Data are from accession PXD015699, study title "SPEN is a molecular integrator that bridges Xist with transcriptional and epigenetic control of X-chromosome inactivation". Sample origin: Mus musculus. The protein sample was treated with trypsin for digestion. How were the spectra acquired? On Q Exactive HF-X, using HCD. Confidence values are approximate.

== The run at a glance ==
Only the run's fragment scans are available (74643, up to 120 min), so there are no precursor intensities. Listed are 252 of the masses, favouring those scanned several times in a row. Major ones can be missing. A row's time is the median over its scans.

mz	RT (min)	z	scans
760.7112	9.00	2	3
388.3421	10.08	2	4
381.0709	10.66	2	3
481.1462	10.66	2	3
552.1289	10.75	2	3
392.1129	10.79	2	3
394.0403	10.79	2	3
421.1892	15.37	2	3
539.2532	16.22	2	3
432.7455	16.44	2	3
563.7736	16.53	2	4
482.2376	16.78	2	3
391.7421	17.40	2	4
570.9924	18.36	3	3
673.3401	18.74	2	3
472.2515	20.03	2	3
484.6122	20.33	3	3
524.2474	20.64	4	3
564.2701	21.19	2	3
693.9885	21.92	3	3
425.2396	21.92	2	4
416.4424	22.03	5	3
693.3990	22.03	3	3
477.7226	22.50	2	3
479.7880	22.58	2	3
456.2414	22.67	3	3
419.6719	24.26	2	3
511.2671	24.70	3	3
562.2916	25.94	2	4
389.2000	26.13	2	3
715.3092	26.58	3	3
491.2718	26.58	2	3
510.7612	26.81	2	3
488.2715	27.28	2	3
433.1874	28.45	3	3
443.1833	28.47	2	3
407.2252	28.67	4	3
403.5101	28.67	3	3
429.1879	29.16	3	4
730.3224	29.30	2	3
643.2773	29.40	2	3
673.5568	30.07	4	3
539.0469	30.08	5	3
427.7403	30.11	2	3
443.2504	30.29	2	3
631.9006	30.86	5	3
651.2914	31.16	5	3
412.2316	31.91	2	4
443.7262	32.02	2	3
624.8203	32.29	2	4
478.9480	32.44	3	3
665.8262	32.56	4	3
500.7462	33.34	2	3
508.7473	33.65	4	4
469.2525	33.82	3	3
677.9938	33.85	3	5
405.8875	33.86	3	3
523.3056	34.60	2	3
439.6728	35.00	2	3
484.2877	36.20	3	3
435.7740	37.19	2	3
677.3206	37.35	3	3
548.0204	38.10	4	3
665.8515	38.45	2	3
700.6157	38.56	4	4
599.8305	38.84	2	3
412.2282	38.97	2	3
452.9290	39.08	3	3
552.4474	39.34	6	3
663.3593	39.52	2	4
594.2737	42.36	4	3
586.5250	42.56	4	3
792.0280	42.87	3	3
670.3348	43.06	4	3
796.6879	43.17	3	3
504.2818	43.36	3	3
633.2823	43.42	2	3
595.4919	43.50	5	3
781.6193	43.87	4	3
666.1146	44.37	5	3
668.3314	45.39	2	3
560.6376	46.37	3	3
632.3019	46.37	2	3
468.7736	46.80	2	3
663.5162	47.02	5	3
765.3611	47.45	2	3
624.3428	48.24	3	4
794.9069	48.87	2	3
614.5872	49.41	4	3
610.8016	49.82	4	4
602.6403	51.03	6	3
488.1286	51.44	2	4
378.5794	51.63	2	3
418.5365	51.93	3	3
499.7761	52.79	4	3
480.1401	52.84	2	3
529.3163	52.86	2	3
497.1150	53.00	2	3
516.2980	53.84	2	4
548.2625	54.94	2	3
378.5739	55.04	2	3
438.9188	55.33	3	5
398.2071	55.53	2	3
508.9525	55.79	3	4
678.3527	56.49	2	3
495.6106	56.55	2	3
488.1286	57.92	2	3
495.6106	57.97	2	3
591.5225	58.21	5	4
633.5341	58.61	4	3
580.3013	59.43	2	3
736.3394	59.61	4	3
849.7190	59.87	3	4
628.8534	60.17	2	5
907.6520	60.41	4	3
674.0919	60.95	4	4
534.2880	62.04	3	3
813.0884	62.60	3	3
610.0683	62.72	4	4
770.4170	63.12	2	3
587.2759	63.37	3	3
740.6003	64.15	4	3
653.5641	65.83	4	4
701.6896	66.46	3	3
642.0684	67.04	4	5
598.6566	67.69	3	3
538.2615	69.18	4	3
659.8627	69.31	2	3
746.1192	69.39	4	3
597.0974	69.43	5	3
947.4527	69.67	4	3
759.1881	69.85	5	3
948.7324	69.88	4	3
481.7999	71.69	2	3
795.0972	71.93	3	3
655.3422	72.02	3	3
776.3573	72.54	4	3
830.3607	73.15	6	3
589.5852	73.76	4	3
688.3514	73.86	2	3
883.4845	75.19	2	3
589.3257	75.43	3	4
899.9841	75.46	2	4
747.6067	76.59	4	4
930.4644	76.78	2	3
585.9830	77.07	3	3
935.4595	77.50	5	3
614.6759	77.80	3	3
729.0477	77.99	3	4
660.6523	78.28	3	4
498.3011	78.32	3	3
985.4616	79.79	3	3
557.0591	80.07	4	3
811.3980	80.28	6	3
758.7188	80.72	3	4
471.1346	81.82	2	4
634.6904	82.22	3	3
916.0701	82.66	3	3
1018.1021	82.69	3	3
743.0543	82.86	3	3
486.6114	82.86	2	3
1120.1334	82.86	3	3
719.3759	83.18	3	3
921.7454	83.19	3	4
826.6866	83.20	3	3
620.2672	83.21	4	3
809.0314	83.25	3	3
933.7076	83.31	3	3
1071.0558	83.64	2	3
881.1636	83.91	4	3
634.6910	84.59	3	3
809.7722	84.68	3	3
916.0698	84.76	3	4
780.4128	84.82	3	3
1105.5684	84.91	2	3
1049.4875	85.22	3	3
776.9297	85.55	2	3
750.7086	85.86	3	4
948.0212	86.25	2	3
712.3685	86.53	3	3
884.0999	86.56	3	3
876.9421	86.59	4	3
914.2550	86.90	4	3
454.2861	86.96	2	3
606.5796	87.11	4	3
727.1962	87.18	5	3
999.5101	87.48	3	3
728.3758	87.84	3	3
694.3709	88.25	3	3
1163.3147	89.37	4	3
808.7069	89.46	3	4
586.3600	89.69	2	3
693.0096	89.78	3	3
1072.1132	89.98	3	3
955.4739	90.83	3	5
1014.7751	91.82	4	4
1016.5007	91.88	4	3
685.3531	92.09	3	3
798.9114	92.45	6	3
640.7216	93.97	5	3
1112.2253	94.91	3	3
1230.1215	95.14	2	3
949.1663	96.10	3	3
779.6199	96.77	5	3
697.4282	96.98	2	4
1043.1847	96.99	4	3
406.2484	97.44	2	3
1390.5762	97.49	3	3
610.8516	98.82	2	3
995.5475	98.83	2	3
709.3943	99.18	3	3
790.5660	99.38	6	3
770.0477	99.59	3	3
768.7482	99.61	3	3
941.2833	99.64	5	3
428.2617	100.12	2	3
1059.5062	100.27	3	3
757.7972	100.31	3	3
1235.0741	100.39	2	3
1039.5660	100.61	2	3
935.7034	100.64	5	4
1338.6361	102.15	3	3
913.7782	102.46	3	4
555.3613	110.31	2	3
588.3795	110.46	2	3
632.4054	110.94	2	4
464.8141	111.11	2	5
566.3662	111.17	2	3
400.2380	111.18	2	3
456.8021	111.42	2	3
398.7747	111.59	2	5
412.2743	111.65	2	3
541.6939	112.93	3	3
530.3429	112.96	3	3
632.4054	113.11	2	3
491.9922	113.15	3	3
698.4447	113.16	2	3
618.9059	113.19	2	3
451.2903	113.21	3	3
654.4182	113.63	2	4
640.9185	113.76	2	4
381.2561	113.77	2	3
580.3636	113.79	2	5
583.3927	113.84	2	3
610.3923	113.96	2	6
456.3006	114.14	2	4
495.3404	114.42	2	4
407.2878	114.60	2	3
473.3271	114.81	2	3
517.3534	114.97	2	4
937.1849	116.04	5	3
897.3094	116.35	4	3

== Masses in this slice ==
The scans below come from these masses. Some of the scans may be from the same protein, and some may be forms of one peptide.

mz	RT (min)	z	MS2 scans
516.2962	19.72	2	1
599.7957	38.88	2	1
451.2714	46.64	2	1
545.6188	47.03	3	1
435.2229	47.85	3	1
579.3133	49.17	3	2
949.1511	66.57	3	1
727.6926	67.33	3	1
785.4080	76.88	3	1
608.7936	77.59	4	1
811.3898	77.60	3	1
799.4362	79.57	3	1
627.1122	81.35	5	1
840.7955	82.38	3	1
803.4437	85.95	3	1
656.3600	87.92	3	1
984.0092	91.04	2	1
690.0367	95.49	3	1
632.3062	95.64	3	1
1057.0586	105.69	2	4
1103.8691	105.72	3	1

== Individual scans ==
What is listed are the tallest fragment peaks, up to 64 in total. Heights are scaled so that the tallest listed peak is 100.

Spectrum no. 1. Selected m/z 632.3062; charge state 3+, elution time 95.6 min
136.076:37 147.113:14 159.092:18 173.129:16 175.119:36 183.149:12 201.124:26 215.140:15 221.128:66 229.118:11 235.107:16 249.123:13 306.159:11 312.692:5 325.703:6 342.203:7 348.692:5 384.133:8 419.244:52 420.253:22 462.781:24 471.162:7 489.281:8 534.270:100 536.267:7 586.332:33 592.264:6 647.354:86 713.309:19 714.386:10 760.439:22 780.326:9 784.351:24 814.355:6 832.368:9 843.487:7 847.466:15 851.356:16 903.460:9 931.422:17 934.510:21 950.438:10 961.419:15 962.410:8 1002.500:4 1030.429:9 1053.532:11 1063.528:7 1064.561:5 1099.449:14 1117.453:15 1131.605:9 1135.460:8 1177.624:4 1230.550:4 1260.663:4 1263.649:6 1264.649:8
Matches:
1) TFDMHSLESSLIDIMR | very high, 99%
Protein: Cytoplasmic polyadenylation element-binding protein 4 (Cpeb4, Q7TN98)
Identified fragments: 173.13 int SL-CO; 175.12 y(1); 201.12 int SL; 221.13 a(2); 229.12 int ID; 249.12 b(2); 306.16 y(2); 342.20 int LID; 384.13 int DMH; 419.24 y(3); 471.16 int DMHS; 534.27 y(4); 647.35 y(5); 760.44 y(6); 814.36 b(7)-H2O; 832.37 b(7); 847.47 y(7); 934.51 y(8); 961.42 b(8); 1030.43 b(9)-H2O; 1063.53 y(9); 1117.45 b(10)-H2O; 1135.46 b(10); 1230.55 b(11)-H2O; 1263.65 y(11); 1264.65 y(11) M+1

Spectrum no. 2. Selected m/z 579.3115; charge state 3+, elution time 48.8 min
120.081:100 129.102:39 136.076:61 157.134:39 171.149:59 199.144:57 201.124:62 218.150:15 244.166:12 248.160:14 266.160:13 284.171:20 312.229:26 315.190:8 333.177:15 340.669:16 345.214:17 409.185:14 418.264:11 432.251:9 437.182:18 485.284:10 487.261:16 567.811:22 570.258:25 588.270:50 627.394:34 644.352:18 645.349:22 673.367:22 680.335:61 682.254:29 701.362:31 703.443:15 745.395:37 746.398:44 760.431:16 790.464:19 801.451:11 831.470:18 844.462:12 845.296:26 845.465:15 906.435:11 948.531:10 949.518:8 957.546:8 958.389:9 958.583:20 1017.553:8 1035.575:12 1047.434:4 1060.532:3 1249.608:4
Matches:
1) RDASASLSGTSALTGLTK | high, 90%
Protein: Integrator complex subunit 1 (Ints1, Q6P4S8)
Identified fragments: 129.10 y(1)-H2O; 201.12 y(4)-NH3(2+); 248.16 y(2); 418.26 y(4); 570.26 b(6)-H2O; 588.27 b(6); 645.35 y(14)-NH3(2+); 701.36 b(7); 703.44 y(7); 790.46 y(8); 948.53 y(10); 1017.55 y(11)-H2O; 1035.58 y(11)
Likely co-fragmented peptide: VVLVTGAGGGLGR (2+), giving 199.14 b(2); 312.23 b(3); 745.40 y(9); 844.46 y(10); 957.55 y(11)

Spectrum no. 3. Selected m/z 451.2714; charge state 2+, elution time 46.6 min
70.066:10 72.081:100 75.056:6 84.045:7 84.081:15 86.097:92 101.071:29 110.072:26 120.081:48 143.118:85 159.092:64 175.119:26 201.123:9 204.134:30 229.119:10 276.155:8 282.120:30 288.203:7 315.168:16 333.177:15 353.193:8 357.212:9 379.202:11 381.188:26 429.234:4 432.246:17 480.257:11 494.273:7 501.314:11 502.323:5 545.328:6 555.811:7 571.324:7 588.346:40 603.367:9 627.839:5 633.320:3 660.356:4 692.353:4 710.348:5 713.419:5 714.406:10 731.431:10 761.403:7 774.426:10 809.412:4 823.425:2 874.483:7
Matches:
1) DLKLVGEK | moderate, 80%
2) GIQTLLEK | very low, 10%
The evidence is split between these peptides.
Protein: Centrosomal protein 43 (Cep43, Q66JX5), if the peptide is right
Identified fragments, assuming the first: 72.08 imm V; 84.05 imm E-H2O; 84.08 imm K-NH3; 86.10 imm L/I; 201.12 a(2); 229.12 b(2); 276.16 y(2); 315.17 y(3)-H2O; 333.18 y(3); 357.21 b(3); 432.25 y(4); 545.33 y(5)

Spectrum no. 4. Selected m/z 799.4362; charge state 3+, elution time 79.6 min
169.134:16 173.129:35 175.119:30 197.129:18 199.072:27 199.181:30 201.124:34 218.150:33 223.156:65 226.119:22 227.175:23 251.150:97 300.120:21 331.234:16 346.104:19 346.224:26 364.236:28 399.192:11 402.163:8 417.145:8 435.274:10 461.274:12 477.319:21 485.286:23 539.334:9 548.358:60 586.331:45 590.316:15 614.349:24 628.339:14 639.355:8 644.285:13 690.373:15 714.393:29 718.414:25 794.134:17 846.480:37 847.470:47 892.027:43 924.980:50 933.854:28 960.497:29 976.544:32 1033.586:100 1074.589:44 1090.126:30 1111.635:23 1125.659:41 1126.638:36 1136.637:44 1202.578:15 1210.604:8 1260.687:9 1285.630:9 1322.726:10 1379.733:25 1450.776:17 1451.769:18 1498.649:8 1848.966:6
Matches:
1) HLLLAPSDVAGWGTFIKESVQK | very high, 99%
Protein: Histone-lysine N-methyltransferase EZH1 (Ezh1, P70351)
Identified fragments: 223.16 a(2); 251.15 b(2); 300.12 int PSD; 346.22 b(3)-H2O; 364.24 b(3); 399.19 int PSDV; 461.27 y(4); 477.32 b(4); 548.36 b(5); 590.32 y(5); 690.37 y(12)(2+); 718.41 y(6); 847.47 b(8); 924.98 y(17)(2+); 960.50 y(18)(2+); 1074.59 b(11); 1136.64 y(10); 1260.69 b(12); 1322.73 y(11); 1379.73 y(12); 1450.78 y(13); 1451.77 y(13) M+1; 1848.97 y(17)

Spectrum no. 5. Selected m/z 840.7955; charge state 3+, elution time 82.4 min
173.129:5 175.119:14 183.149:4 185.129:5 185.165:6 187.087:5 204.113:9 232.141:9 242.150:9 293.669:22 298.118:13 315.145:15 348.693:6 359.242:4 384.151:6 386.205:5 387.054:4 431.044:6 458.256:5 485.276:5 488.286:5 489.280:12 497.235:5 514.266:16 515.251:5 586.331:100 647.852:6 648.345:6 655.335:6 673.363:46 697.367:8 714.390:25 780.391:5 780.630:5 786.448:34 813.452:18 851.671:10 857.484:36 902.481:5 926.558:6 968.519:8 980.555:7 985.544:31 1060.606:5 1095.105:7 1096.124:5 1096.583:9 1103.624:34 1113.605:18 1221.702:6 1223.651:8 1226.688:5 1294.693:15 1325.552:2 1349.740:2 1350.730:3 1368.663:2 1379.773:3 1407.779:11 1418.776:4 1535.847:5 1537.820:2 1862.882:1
Matches:
1) WQSSSPRPLALALQQALGQELAR | very high, 99%
Protein: Integrator complex subunit 1 (Ints1, Q6P4S8)
Identified fragments: 175.12 y(1); 185.13 int LA; 242.15 int LQ; 298.12 b(2)-NH3; 315.15 b(2); 359.24 y(3); 488.29 y(4); 647.85 b(12)(2+); 673.36 y(6); 786.45 y(7); 857.48 y(8); 968.52 y(9)-NH3; 985.54 y(9); 1095.11 y(21)-NH3(2+); 1096.58 y(10)-NH3; 1103.62 y(21)(2+); 1113.61 y(10); 1223.65 b(11); 1226.69 y(11); 1294.69 b(12); 1407.78 b(13); 1535.85 b(14)

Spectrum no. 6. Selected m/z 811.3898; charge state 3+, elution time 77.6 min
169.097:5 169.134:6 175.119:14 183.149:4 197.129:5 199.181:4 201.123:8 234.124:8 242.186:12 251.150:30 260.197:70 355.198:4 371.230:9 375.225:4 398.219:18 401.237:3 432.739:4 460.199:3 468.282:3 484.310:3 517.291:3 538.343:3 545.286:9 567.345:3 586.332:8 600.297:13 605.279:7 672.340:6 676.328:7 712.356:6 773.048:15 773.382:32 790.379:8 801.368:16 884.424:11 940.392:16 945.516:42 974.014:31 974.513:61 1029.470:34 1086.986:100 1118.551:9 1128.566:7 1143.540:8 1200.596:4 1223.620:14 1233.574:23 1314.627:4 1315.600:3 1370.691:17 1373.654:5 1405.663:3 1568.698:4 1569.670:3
Matches:
1) DIRTGEELGFDYGDRFWDIK | high, 90%
Protein: Histone-lysine N-methyltransferase EHMT2 (Ehmt2, Q9Z148)
Identified fragments: 201.12 a(2); 242.19 y(2)-H2O; 260.20 y(2); 375.23 y(3); 432.74 y(6)(2+); 600.30 y(9)(2+); 605.28 int DRFW; 672.34 b(6); 773.05 y(19)(3+); 773.38 a(7); 801.37 b(7); 1029.47 b(17)(2+); 1086.99 b(18)(2+); 1118.55 b(10); 1143.54 b(19)(2+); 1233.57 b(11); 1314.63 y(10); 1568.70 b(14)

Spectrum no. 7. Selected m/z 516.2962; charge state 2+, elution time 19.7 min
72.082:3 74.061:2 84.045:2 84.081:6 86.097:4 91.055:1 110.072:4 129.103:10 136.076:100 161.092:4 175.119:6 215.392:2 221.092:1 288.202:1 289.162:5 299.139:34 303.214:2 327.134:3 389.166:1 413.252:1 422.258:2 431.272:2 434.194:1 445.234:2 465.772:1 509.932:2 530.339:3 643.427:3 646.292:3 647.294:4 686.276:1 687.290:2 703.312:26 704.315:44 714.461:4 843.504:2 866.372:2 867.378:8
Matches:
1) TSEALVQRK | high, 90%
Protein: Spindle and centriole-associated protein 1 (Spice1, Q8C804)
Identified fragments: 72.08 imm V; 74.06 a(1); 84.05 imm E-H2O; 84.08 imm K-NH3; 86.10 imm L/I; 129.10 y(1)-H2O; 161.09 a(2); 303.21 y(2); 389.17 b(4); 413.25 y(7)-H2O(2+); 422.26 y(7)(2+); 431.27 y(3); 465.77 y(8)(2+); 530.34 y(4); 643.43 y(5); 714.46 y(6); 843.50 y(7)

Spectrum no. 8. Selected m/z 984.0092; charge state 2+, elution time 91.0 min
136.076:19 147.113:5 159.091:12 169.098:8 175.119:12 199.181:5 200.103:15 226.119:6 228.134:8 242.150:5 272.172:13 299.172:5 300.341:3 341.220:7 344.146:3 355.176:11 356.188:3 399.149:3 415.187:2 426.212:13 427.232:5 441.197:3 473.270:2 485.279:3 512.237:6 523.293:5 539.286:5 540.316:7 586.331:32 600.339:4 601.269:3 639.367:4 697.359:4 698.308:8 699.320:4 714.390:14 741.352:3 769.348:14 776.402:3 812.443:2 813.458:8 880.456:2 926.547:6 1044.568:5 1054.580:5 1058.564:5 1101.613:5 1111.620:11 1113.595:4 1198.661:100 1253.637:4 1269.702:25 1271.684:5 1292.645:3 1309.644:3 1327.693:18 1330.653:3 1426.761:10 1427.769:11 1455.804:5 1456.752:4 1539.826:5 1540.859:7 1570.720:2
Matches:
1) LDDPAWAPGPSLLSLQMR | high, 90%
Protein: DNA polymerase subunit gamma-1 (Polg, P54099)
Identified fragments: 159.09 imm W; 175.12 y(1); 226.12 int APG; 344.15 b(3); 355.18 int PAW; 399.15 int DDPA; 426.21 int PAWA; 441.20 b(4); 512.24 b(5); 698.31 b(6); 769.35 b(7); 812.44 y(15)(2+); 1044.57 y(9); 1101.61 y(10); 1198.66 y(11); 1269.70 y(12); 1455.80 y(13)

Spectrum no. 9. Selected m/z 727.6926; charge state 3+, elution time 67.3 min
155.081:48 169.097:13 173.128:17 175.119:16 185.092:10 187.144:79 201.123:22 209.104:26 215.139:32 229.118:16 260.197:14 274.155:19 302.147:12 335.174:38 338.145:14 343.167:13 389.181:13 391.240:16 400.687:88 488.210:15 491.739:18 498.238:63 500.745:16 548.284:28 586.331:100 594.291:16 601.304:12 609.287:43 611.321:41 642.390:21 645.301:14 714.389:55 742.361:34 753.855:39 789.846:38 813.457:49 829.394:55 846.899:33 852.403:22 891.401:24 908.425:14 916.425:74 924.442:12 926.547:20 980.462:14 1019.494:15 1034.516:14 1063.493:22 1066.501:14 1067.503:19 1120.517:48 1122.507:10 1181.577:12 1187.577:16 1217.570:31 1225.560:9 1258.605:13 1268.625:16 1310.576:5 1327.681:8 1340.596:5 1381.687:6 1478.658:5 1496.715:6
Matches:
1) HAEPLHDLSFDNSDLVMLK | very high, 99%
Protein: Integrator complex subunit 1 (Ints1, Q6P4S8)
Identified fragments: 209.10 b(2); 260.20 y(2); 338.15 b(3); 391.24 y(3); 400.69 b(7)(2+); 491.74 b(9)-H2O(2+); 500.75 b(9)(2+); 548.28 b(5); 789.85 b(14)(2+); 1034.52 y(9); 1181.58 y(10); 1268.63 y(11); 1381.69 y(12); 1496.72 y(13)
Likely co-fragmented peptide: TIYNHDFKPSYGTPAPGFSSMLYGMK (4+), giving 215.14 b(2); 335.17 y(3); 498.24 y(4); 611.32 y(5); 742.36 y(6); 829.39 y(7); 891.40 b(7); 916.43 y(8); 1019.49 b(8); 1063.49 y(9); 1120.52 y(10); 1217.57 y(11)

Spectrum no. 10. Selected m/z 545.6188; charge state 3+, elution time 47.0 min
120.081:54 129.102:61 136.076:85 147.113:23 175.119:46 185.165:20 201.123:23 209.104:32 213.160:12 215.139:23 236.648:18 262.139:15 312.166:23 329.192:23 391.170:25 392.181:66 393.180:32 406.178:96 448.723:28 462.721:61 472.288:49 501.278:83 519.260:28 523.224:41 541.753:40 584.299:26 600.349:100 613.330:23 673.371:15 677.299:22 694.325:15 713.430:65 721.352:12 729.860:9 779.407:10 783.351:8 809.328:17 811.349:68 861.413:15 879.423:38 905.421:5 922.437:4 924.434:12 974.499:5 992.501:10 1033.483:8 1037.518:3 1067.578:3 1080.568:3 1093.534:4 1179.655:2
Matches: unidentified

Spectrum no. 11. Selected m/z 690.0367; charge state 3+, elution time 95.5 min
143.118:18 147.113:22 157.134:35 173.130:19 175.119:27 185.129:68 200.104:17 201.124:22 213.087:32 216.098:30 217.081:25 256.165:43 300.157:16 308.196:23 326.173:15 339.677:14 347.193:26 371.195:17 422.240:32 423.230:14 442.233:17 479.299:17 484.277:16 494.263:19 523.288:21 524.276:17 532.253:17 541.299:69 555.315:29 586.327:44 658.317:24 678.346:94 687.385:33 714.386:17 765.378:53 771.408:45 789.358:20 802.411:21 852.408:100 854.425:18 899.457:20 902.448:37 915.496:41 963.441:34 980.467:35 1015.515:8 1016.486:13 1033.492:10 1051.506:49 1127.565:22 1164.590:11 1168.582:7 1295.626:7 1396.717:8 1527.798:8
Matches:
1) LDPHPELLPDLSSLPPINT | high, 90%
Protein: Histone-lysine N-methyltransferase EHMT2 (Ehmt2, Q9Z148)
Identified fragments: 201.12 a(2); 216.10 y(2)-H2O; 217.08 y(2)-NH3; 308.20 int LPP; 326.17 b(3); 347.19 y(3); 422.24 int PPIN; 523.29 y(5)-H2O; 524.28 y(5)-NH3; 541.30 y(5); 687.39 int PHPELL; 802.41 b(7); 915.50 b(8); 1396.72 b(13)-H2O; 1527.80 b(14)
Likely co-fragmented peptide: IAAVEALCMLAQSSPSFAEK (3+), giving 147.11 y(1); 185.13 b(2); 256.17 b(3); 484.28 b(5); 494.26 y(4); 555.32 b(6); 678.35 y(6); 765.38 y(7); 771.41 b(8); 852.41 y(8); 902.45 b(9); 980.47 y(9); 1051.51 y(10); 1164.59 y(11); 1295.63 y(12)

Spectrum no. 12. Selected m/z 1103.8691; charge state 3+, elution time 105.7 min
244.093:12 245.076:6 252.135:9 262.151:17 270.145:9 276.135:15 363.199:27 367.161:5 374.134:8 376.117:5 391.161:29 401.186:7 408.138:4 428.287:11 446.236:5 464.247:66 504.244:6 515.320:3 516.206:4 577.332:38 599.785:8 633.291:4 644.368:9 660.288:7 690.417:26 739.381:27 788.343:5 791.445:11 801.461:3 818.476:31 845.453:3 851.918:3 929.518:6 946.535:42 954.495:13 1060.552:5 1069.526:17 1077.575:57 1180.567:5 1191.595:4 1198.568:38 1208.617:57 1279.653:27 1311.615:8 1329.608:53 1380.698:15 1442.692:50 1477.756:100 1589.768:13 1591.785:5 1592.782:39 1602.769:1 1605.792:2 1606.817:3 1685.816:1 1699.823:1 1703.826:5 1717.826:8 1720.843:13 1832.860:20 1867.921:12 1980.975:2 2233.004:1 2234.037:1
Matches:
1) KTVVSEFYDEMIFQDPTAMMQQLLTTSR | very high, 99%
Protein: YEATS domain-containing protein 4 (Yeats4, Q9CR11)
Identified fragments: 244.09 int QD; 245.08 int DE; 252.14 int PTA-H2O; 262.15 y(2); 270.15 int PTA; 276.14 int FQ; 363.20 y(3); 376.12 int DEM; 391.16 int FQD; 401.19 int PTAM; 428.29 b(4); 446.24 y(4)-H2O; 464.25 y(4); 504.24 int IFQD; 515.32 b(5); 577.33 y(5); 599.79 b(10)(2+); 644.37 b(6); 660.29 int PTAMMQ; 690.42 y(6); 739.38 y(13)(2+); 818.48 y(7); 851.92 y(15)-H2O(2+); 946.54 y(8); 954.50 b(8); 1060.55 y(9)-NH3; 1069.53 b(9); 1077.58 y(9); 1191.60 y(10)-NH3; 1198.57 b(10); 1208.62 y(10); 1279.65 y(11); 1329.61 b(11); 1380.70 y(12); 1442.69 b(12); 1477.76 y(13); 1589.77 b(13); 1592.78 y(14); 1699.82 b(14)-H2O; 1703.83 y(15)-NH3; 1717.83 b(14); 1720.84 y(15); 1832.86 b(15); 1867.92 y(16)

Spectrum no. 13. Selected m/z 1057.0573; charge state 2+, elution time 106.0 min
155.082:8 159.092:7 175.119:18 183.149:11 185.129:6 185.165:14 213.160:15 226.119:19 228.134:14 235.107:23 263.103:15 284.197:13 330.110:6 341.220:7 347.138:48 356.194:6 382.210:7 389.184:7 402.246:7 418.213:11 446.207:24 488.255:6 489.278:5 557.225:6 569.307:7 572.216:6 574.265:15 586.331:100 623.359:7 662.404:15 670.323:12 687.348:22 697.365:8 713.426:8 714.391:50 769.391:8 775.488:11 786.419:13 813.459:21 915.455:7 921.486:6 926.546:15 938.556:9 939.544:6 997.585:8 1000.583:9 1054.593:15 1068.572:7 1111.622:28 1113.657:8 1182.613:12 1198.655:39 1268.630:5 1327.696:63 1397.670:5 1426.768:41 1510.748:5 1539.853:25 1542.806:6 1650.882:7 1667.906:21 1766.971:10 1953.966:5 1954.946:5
Matches: unidentified

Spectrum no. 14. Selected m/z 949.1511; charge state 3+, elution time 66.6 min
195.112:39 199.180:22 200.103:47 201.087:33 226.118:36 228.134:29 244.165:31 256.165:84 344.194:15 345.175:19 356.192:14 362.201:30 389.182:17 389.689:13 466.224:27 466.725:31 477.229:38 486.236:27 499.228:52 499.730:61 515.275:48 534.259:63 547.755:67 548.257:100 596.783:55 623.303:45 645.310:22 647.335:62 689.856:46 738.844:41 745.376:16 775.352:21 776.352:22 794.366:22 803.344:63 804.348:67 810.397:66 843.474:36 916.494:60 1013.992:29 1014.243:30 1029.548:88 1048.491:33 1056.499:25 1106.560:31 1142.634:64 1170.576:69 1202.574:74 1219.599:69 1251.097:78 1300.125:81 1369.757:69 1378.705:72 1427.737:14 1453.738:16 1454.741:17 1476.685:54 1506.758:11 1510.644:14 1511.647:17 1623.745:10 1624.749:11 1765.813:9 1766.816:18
Matches: unidentified

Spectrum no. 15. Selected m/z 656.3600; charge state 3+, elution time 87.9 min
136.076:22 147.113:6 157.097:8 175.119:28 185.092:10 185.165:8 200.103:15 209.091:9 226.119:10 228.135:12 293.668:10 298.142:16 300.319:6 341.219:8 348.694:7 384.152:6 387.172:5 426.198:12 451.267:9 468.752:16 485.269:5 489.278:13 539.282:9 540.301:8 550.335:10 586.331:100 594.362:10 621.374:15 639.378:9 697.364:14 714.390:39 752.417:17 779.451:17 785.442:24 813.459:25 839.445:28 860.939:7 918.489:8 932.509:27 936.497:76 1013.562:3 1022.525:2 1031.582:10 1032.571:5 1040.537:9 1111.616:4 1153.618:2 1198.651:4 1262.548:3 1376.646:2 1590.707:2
Matches:
1) KDVLLTDFVPSMAVYIR | very high, 99%
Protein: Dehydrogenase/reductase SDR family member 7B (Dhrs7b, Q99J47)
Identified fragments: 136.08 imm Y; 157.10 int PS-CO; 175.12 y(1); 185.09 int PS; 226.12 b(2)-H2O; 387.17 int PSMA; 451.27 y(3); 468.75 y(8)(2+); 550.34 y(4); 621.37 y(5); 752.42 y(6); 785.44 b(7); 839.45 y(7); 918.49 y(8)-H2O; 932.51 b(8); 936.50 y(8); 1013.56 b(9)-H2O; 1031.58 b(9)

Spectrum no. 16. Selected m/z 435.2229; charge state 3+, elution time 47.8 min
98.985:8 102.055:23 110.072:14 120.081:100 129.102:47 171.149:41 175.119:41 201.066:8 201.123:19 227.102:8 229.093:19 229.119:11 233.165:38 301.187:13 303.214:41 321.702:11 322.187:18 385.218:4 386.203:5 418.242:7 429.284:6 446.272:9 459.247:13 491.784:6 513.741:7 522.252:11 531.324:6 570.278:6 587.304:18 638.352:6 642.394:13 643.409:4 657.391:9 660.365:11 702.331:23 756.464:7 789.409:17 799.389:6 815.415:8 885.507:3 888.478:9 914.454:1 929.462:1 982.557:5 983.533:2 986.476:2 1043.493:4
Matches:
1) LFGGNLDQHFR | very high, 99%
Protein: DNA polymerase subunit gamma-1 (Polg, P54099)
Identified fragments: 110.07 imm H; 120.08 imm F; 175.12 y(1); 201.12 int LD-CO; 229.09 int GGN; 229.12 int LD; 233.17 a(2); 322.19 y(2); 459.25 y(3); 513.74 y(9)-NH3(2+); 522.25 y(9)(2+); 570.28 y(4)-NH3; 587.30 y(4); 702.33 y(5); 815.42 y(6); 929.46 y(7); 986.48 y(8); 1043.49 y(9)

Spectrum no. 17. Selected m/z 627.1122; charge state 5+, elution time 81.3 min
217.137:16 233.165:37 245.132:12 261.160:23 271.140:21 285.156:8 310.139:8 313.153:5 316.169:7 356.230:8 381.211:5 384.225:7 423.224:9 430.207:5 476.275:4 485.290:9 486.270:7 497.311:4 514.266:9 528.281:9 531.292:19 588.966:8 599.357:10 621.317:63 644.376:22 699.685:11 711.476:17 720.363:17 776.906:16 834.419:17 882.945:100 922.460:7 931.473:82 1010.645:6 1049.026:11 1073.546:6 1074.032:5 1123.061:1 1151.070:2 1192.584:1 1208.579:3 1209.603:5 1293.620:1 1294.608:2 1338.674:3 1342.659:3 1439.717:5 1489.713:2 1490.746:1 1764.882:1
Matches:
1) LMALTWDGFPLHYSDSHGWGYLVPGRR | low, 60%
Protein: DNA polymerase subunit gamma-1 (Polg, P54099), if the peptide is right
Identified fragments: 217.14 a(2); 245.13 b(2); 316.17 b(3); 485.29 y(4); 699.69 y(18)(3+); 1049.03 y(18)(2+); 1151.07 y(20)(2+); 1208.58 y(21)(2+)

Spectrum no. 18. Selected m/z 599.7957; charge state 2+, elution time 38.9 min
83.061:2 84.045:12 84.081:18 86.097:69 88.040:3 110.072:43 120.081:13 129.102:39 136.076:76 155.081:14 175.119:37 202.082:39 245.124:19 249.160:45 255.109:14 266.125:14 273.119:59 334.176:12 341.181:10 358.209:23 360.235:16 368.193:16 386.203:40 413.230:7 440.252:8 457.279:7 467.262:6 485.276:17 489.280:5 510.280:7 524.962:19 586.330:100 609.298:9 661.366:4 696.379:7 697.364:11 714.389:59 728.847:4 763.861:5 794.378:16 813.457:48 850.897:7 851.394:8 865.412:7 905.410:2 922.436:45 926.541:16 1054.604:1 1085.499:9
Matches:
1) IYGAGQSFAER | very high, 99%
Protein: DNA polymerase subunit gamma-1 (Polg, P54099)
Identified fragments: 84.05 imm E-H2O; 86.10 imm L/I; 120.08 imm F; 136.08 imm Y; 175.12 y(1); 249.16 a(2); 255.11 int GQS-H2O; 273.12 int GQS; 334.18 b(3); 609.30 y(5); 794.38 y(7); 865.41 y(8); 905.41 y(9)-NH3; 922.44 y(9); 1085.50 y(10)

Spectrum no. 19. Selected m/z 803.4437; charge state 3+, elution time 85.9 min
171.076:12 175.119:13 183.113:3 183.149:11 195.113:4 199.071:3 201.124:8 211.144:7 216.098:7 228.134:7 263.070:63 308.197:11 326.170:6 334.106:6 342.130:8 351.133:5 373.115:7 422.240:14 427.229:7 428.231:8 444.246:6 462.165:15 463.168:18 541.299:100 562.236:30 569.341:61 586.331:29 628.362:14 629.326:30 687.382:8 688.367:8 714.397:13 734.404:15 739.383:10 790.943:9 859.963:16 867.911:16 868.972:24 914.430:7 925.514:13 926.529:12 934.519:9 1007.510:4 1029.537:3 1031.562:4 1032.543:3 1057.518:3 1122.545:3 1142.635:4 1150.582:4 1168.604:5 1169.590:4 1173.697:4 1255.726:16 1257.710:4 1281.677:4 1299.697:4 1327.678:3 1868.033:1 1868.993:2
Compared with scan 11, this peptide measures about 340.22 Da heavier. Shared peaks include scan 11's y(5). Shifted by that mass: that scan's b(7) to 1142.64 (b(10) here), b(8) to 1255.73 (b(11) here), b(14) to 1868.03 (b(17) here).
Matches:
1) LARLDPHPELLPDLSSLPPINT | high, 90%
Protein: Histone-lysine N-methyltransferase EHMT2 (Ehmt2, Q9Z148)
Identified fragments: 216.10 y(2)-H2O; 308.20 int LPP; 326.17 int LDP; 422.24 int PPIN; 444.25 y(4); 541.30 y(5); 569.34 b(5); 628.36 b(11)(2+); 687.38 int PHPELL; 734.40 b(13)(2+); 790.94 b(14)(2+); 868.97 b(16)-H2O(2+); 925.51 b(17)-H2O(2+); 934.52 b(17)(2+); 1031.56 b(19)(2+); 1142.64 b(10); 1255.73 b(11); 1868.03 b(17)

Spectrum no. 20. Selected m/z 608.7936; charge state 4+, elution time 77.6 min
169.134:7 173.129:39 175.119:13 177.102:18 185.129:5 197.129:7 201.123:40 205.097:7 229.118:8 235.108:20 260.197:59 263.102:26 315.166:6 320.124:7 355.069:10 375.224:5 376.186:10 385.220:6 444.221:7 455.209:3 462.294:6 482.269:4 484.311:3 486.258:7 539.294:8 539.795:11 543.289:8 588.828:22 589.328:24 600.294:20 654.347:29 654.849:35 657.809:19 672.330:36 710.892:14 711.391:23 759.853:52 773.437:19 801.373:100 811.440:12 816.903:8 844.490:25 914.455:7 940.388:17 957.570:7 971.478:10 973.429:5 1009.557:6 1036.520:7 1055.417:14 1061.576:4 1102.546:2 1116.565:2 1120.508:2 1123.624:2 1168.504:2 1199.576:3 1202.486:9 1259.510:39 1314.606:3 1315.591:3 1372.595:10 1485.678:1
Same neutral mass as scan 6, in a different charge state and at about the same time. Recurring here: that scan's b(6), b(7), y(2), y(3), y(9)(2+) and y(10).
Matches:
1) DIRTGEELGFDYGDRFWDIK | very high, 99%
Protein: Histone-lysine N-methyltransferase EHMT2 (Ehmt2, Q9Z148)
Identified fragments: 177.10 int GF-CO; 201.12 a(2); 205.10 int GF; 229.12 b(2); 235.11 int FD-CO; 260.20 y(2); 263.10 int FD; 320.12 int GFD; 375.22 y(3); 385.22 b(3); 444.22 int RTGE; 543.29 b(5); 600.29 y(9)(2+); 657.81 y(10)(2+); 672.33 b(6); 759.85 y(12)(2+); 801.37 b(7); 914.46 b(8); 971.48 b(9); 1036.52 y(8); 1199.58 y(9); 1314.61 y(10)

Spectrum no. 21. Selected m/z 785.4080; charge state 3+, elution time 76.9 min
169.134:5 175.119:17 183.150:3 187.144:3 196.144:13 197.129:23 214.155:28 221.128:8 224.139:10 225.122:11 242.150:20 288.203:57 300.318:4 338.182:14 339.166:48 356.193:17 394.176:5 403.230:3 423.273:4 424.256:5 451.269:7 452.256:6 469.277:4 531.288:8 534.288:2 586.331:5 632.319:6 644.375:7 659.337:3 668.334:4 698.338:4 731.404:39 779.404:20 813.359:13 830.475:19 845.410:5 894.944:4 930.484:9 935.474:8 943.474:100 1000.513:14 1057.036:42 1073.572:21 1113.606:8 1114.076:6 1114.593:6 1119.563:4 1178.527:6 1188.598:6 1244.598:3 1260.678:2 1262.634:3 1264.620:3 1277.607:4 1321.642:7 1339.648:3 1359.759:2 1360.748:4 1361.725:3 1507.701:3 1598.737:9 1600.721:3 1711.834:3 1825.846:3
Matches:
1) QLNLPVDRTEDGWVSLQDLR | very high, 99%
Protein: DNA polymerase subunit gamma-1 (Polg, P54099)
Identified fragments: 169.13 int PV-CO; 175.12 y(1); 197.13 int PV; 214.16 a(2); 224.14 b(2)-H2O; 225.12 b(2)-NH3; 242.15 b(2); 288.20 y(2); 338.18 b(3)-H2O; 339.17 b(3)-NH3; 356.19 b(3); 403.23 y(3); 424.26 int NLPV; 451.27 b(4)-H2O; 469.28 b(4); 531.29 y(4); 632.32 b(11)-H2O(2+); 644.38 y(5); 731.40 y(6); 779.40 precursor-H2O(3+); 830.48 y(7); 845.41 y(14)(2+); 894.94 y(15)(2+); 943.47 y(16)(2+); 1057.04 y(18)(2+); 1073.57 y(9); 1188.60 y(10); 1264.62 b(11)-NH3; 1321.64 b(12)-NH3

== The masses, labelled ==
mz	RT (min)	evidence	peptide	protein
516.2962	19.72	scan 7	TSEALVQRK	Spice1
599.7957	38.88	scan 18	IYGAGQSFAER	Polg
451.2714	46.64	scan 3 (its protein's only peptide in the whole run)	DLKLVGEK (uncertain)	Cep43, if the peptide is right (rests on one peptide)
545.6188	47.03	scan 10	unlabelled	-
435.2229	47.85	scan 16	LFGGNLDQHFR	Polg
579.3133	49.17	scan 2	RDASASLSGTSALTGLTK	Ints1
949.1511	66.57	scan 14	unlabelled	-
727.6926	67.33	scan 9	HAEPLHDLSFDNSDLVMLK	Ints1
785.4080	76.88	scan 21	QLNLPVDRTEDGWVSLQDLR	Polg
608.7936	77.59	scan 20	DIRTGEELGFDYGDRFWDIK	Ehmt2
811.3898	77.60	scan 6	DIRTGEELGFDYGDRFWDIK	Ehmt2
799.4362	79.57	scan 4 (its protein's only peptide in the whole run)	HLLLAPSDVAGWGTFIKESVQK	Ezh1 (rests on one peptide)
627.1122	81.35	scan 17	LMALTWDGFPLHYSDSHGWGYLVPGRR (uncertain)	Polg, if the peptide is right
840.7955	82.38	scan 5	WQSSSPRPLALALQQALGQELAR	Ints1
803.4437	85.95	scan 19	LARLDPHPELLPDLSSLPPINT	Ehmt2
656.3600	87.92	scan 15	KDVLLTDFVPSMAVYIR	Dhrs7b
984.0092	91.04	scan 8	LDDPAWAPGPSLLSLQMR	Polg
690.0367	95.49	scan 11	LDPHPELLPDLSSLPPINT	Ehmt2
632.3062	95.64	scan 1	TFDMHSLESSLIDIMR	Cpeb4
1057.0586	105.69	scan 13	unlabelled	-
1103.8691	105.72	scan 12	KTVVSEFYDEMIFQDPTAMMQQLLTTSR	Yeats4

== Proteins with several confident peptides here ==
- Scans 2, 5 and 9: 3 peptides of Integrator complex subunit 1 (Ints1, Q6P4S8). These scans cover residues 59-76, 1370-1392 and 1986-2004 of its 2195 residues.
- Scans 6, 11, 19 and 20: 3 peptides of Histone-lysine N-methyltransferase EHMT2 (Ehmt2, Q9Z148). These scans cover residues 1196-1215 and 1242-1263 of its 1263 residues.
- Scans 8, 16, 18 and 21: 4 peptides of DNA polymerase subunit gamma-1 (Polg, P54099). These scans cover residues 113-123, 562-579, 933-943 and 986-1005 of its 1218 residues. Scan 17 may belong here too.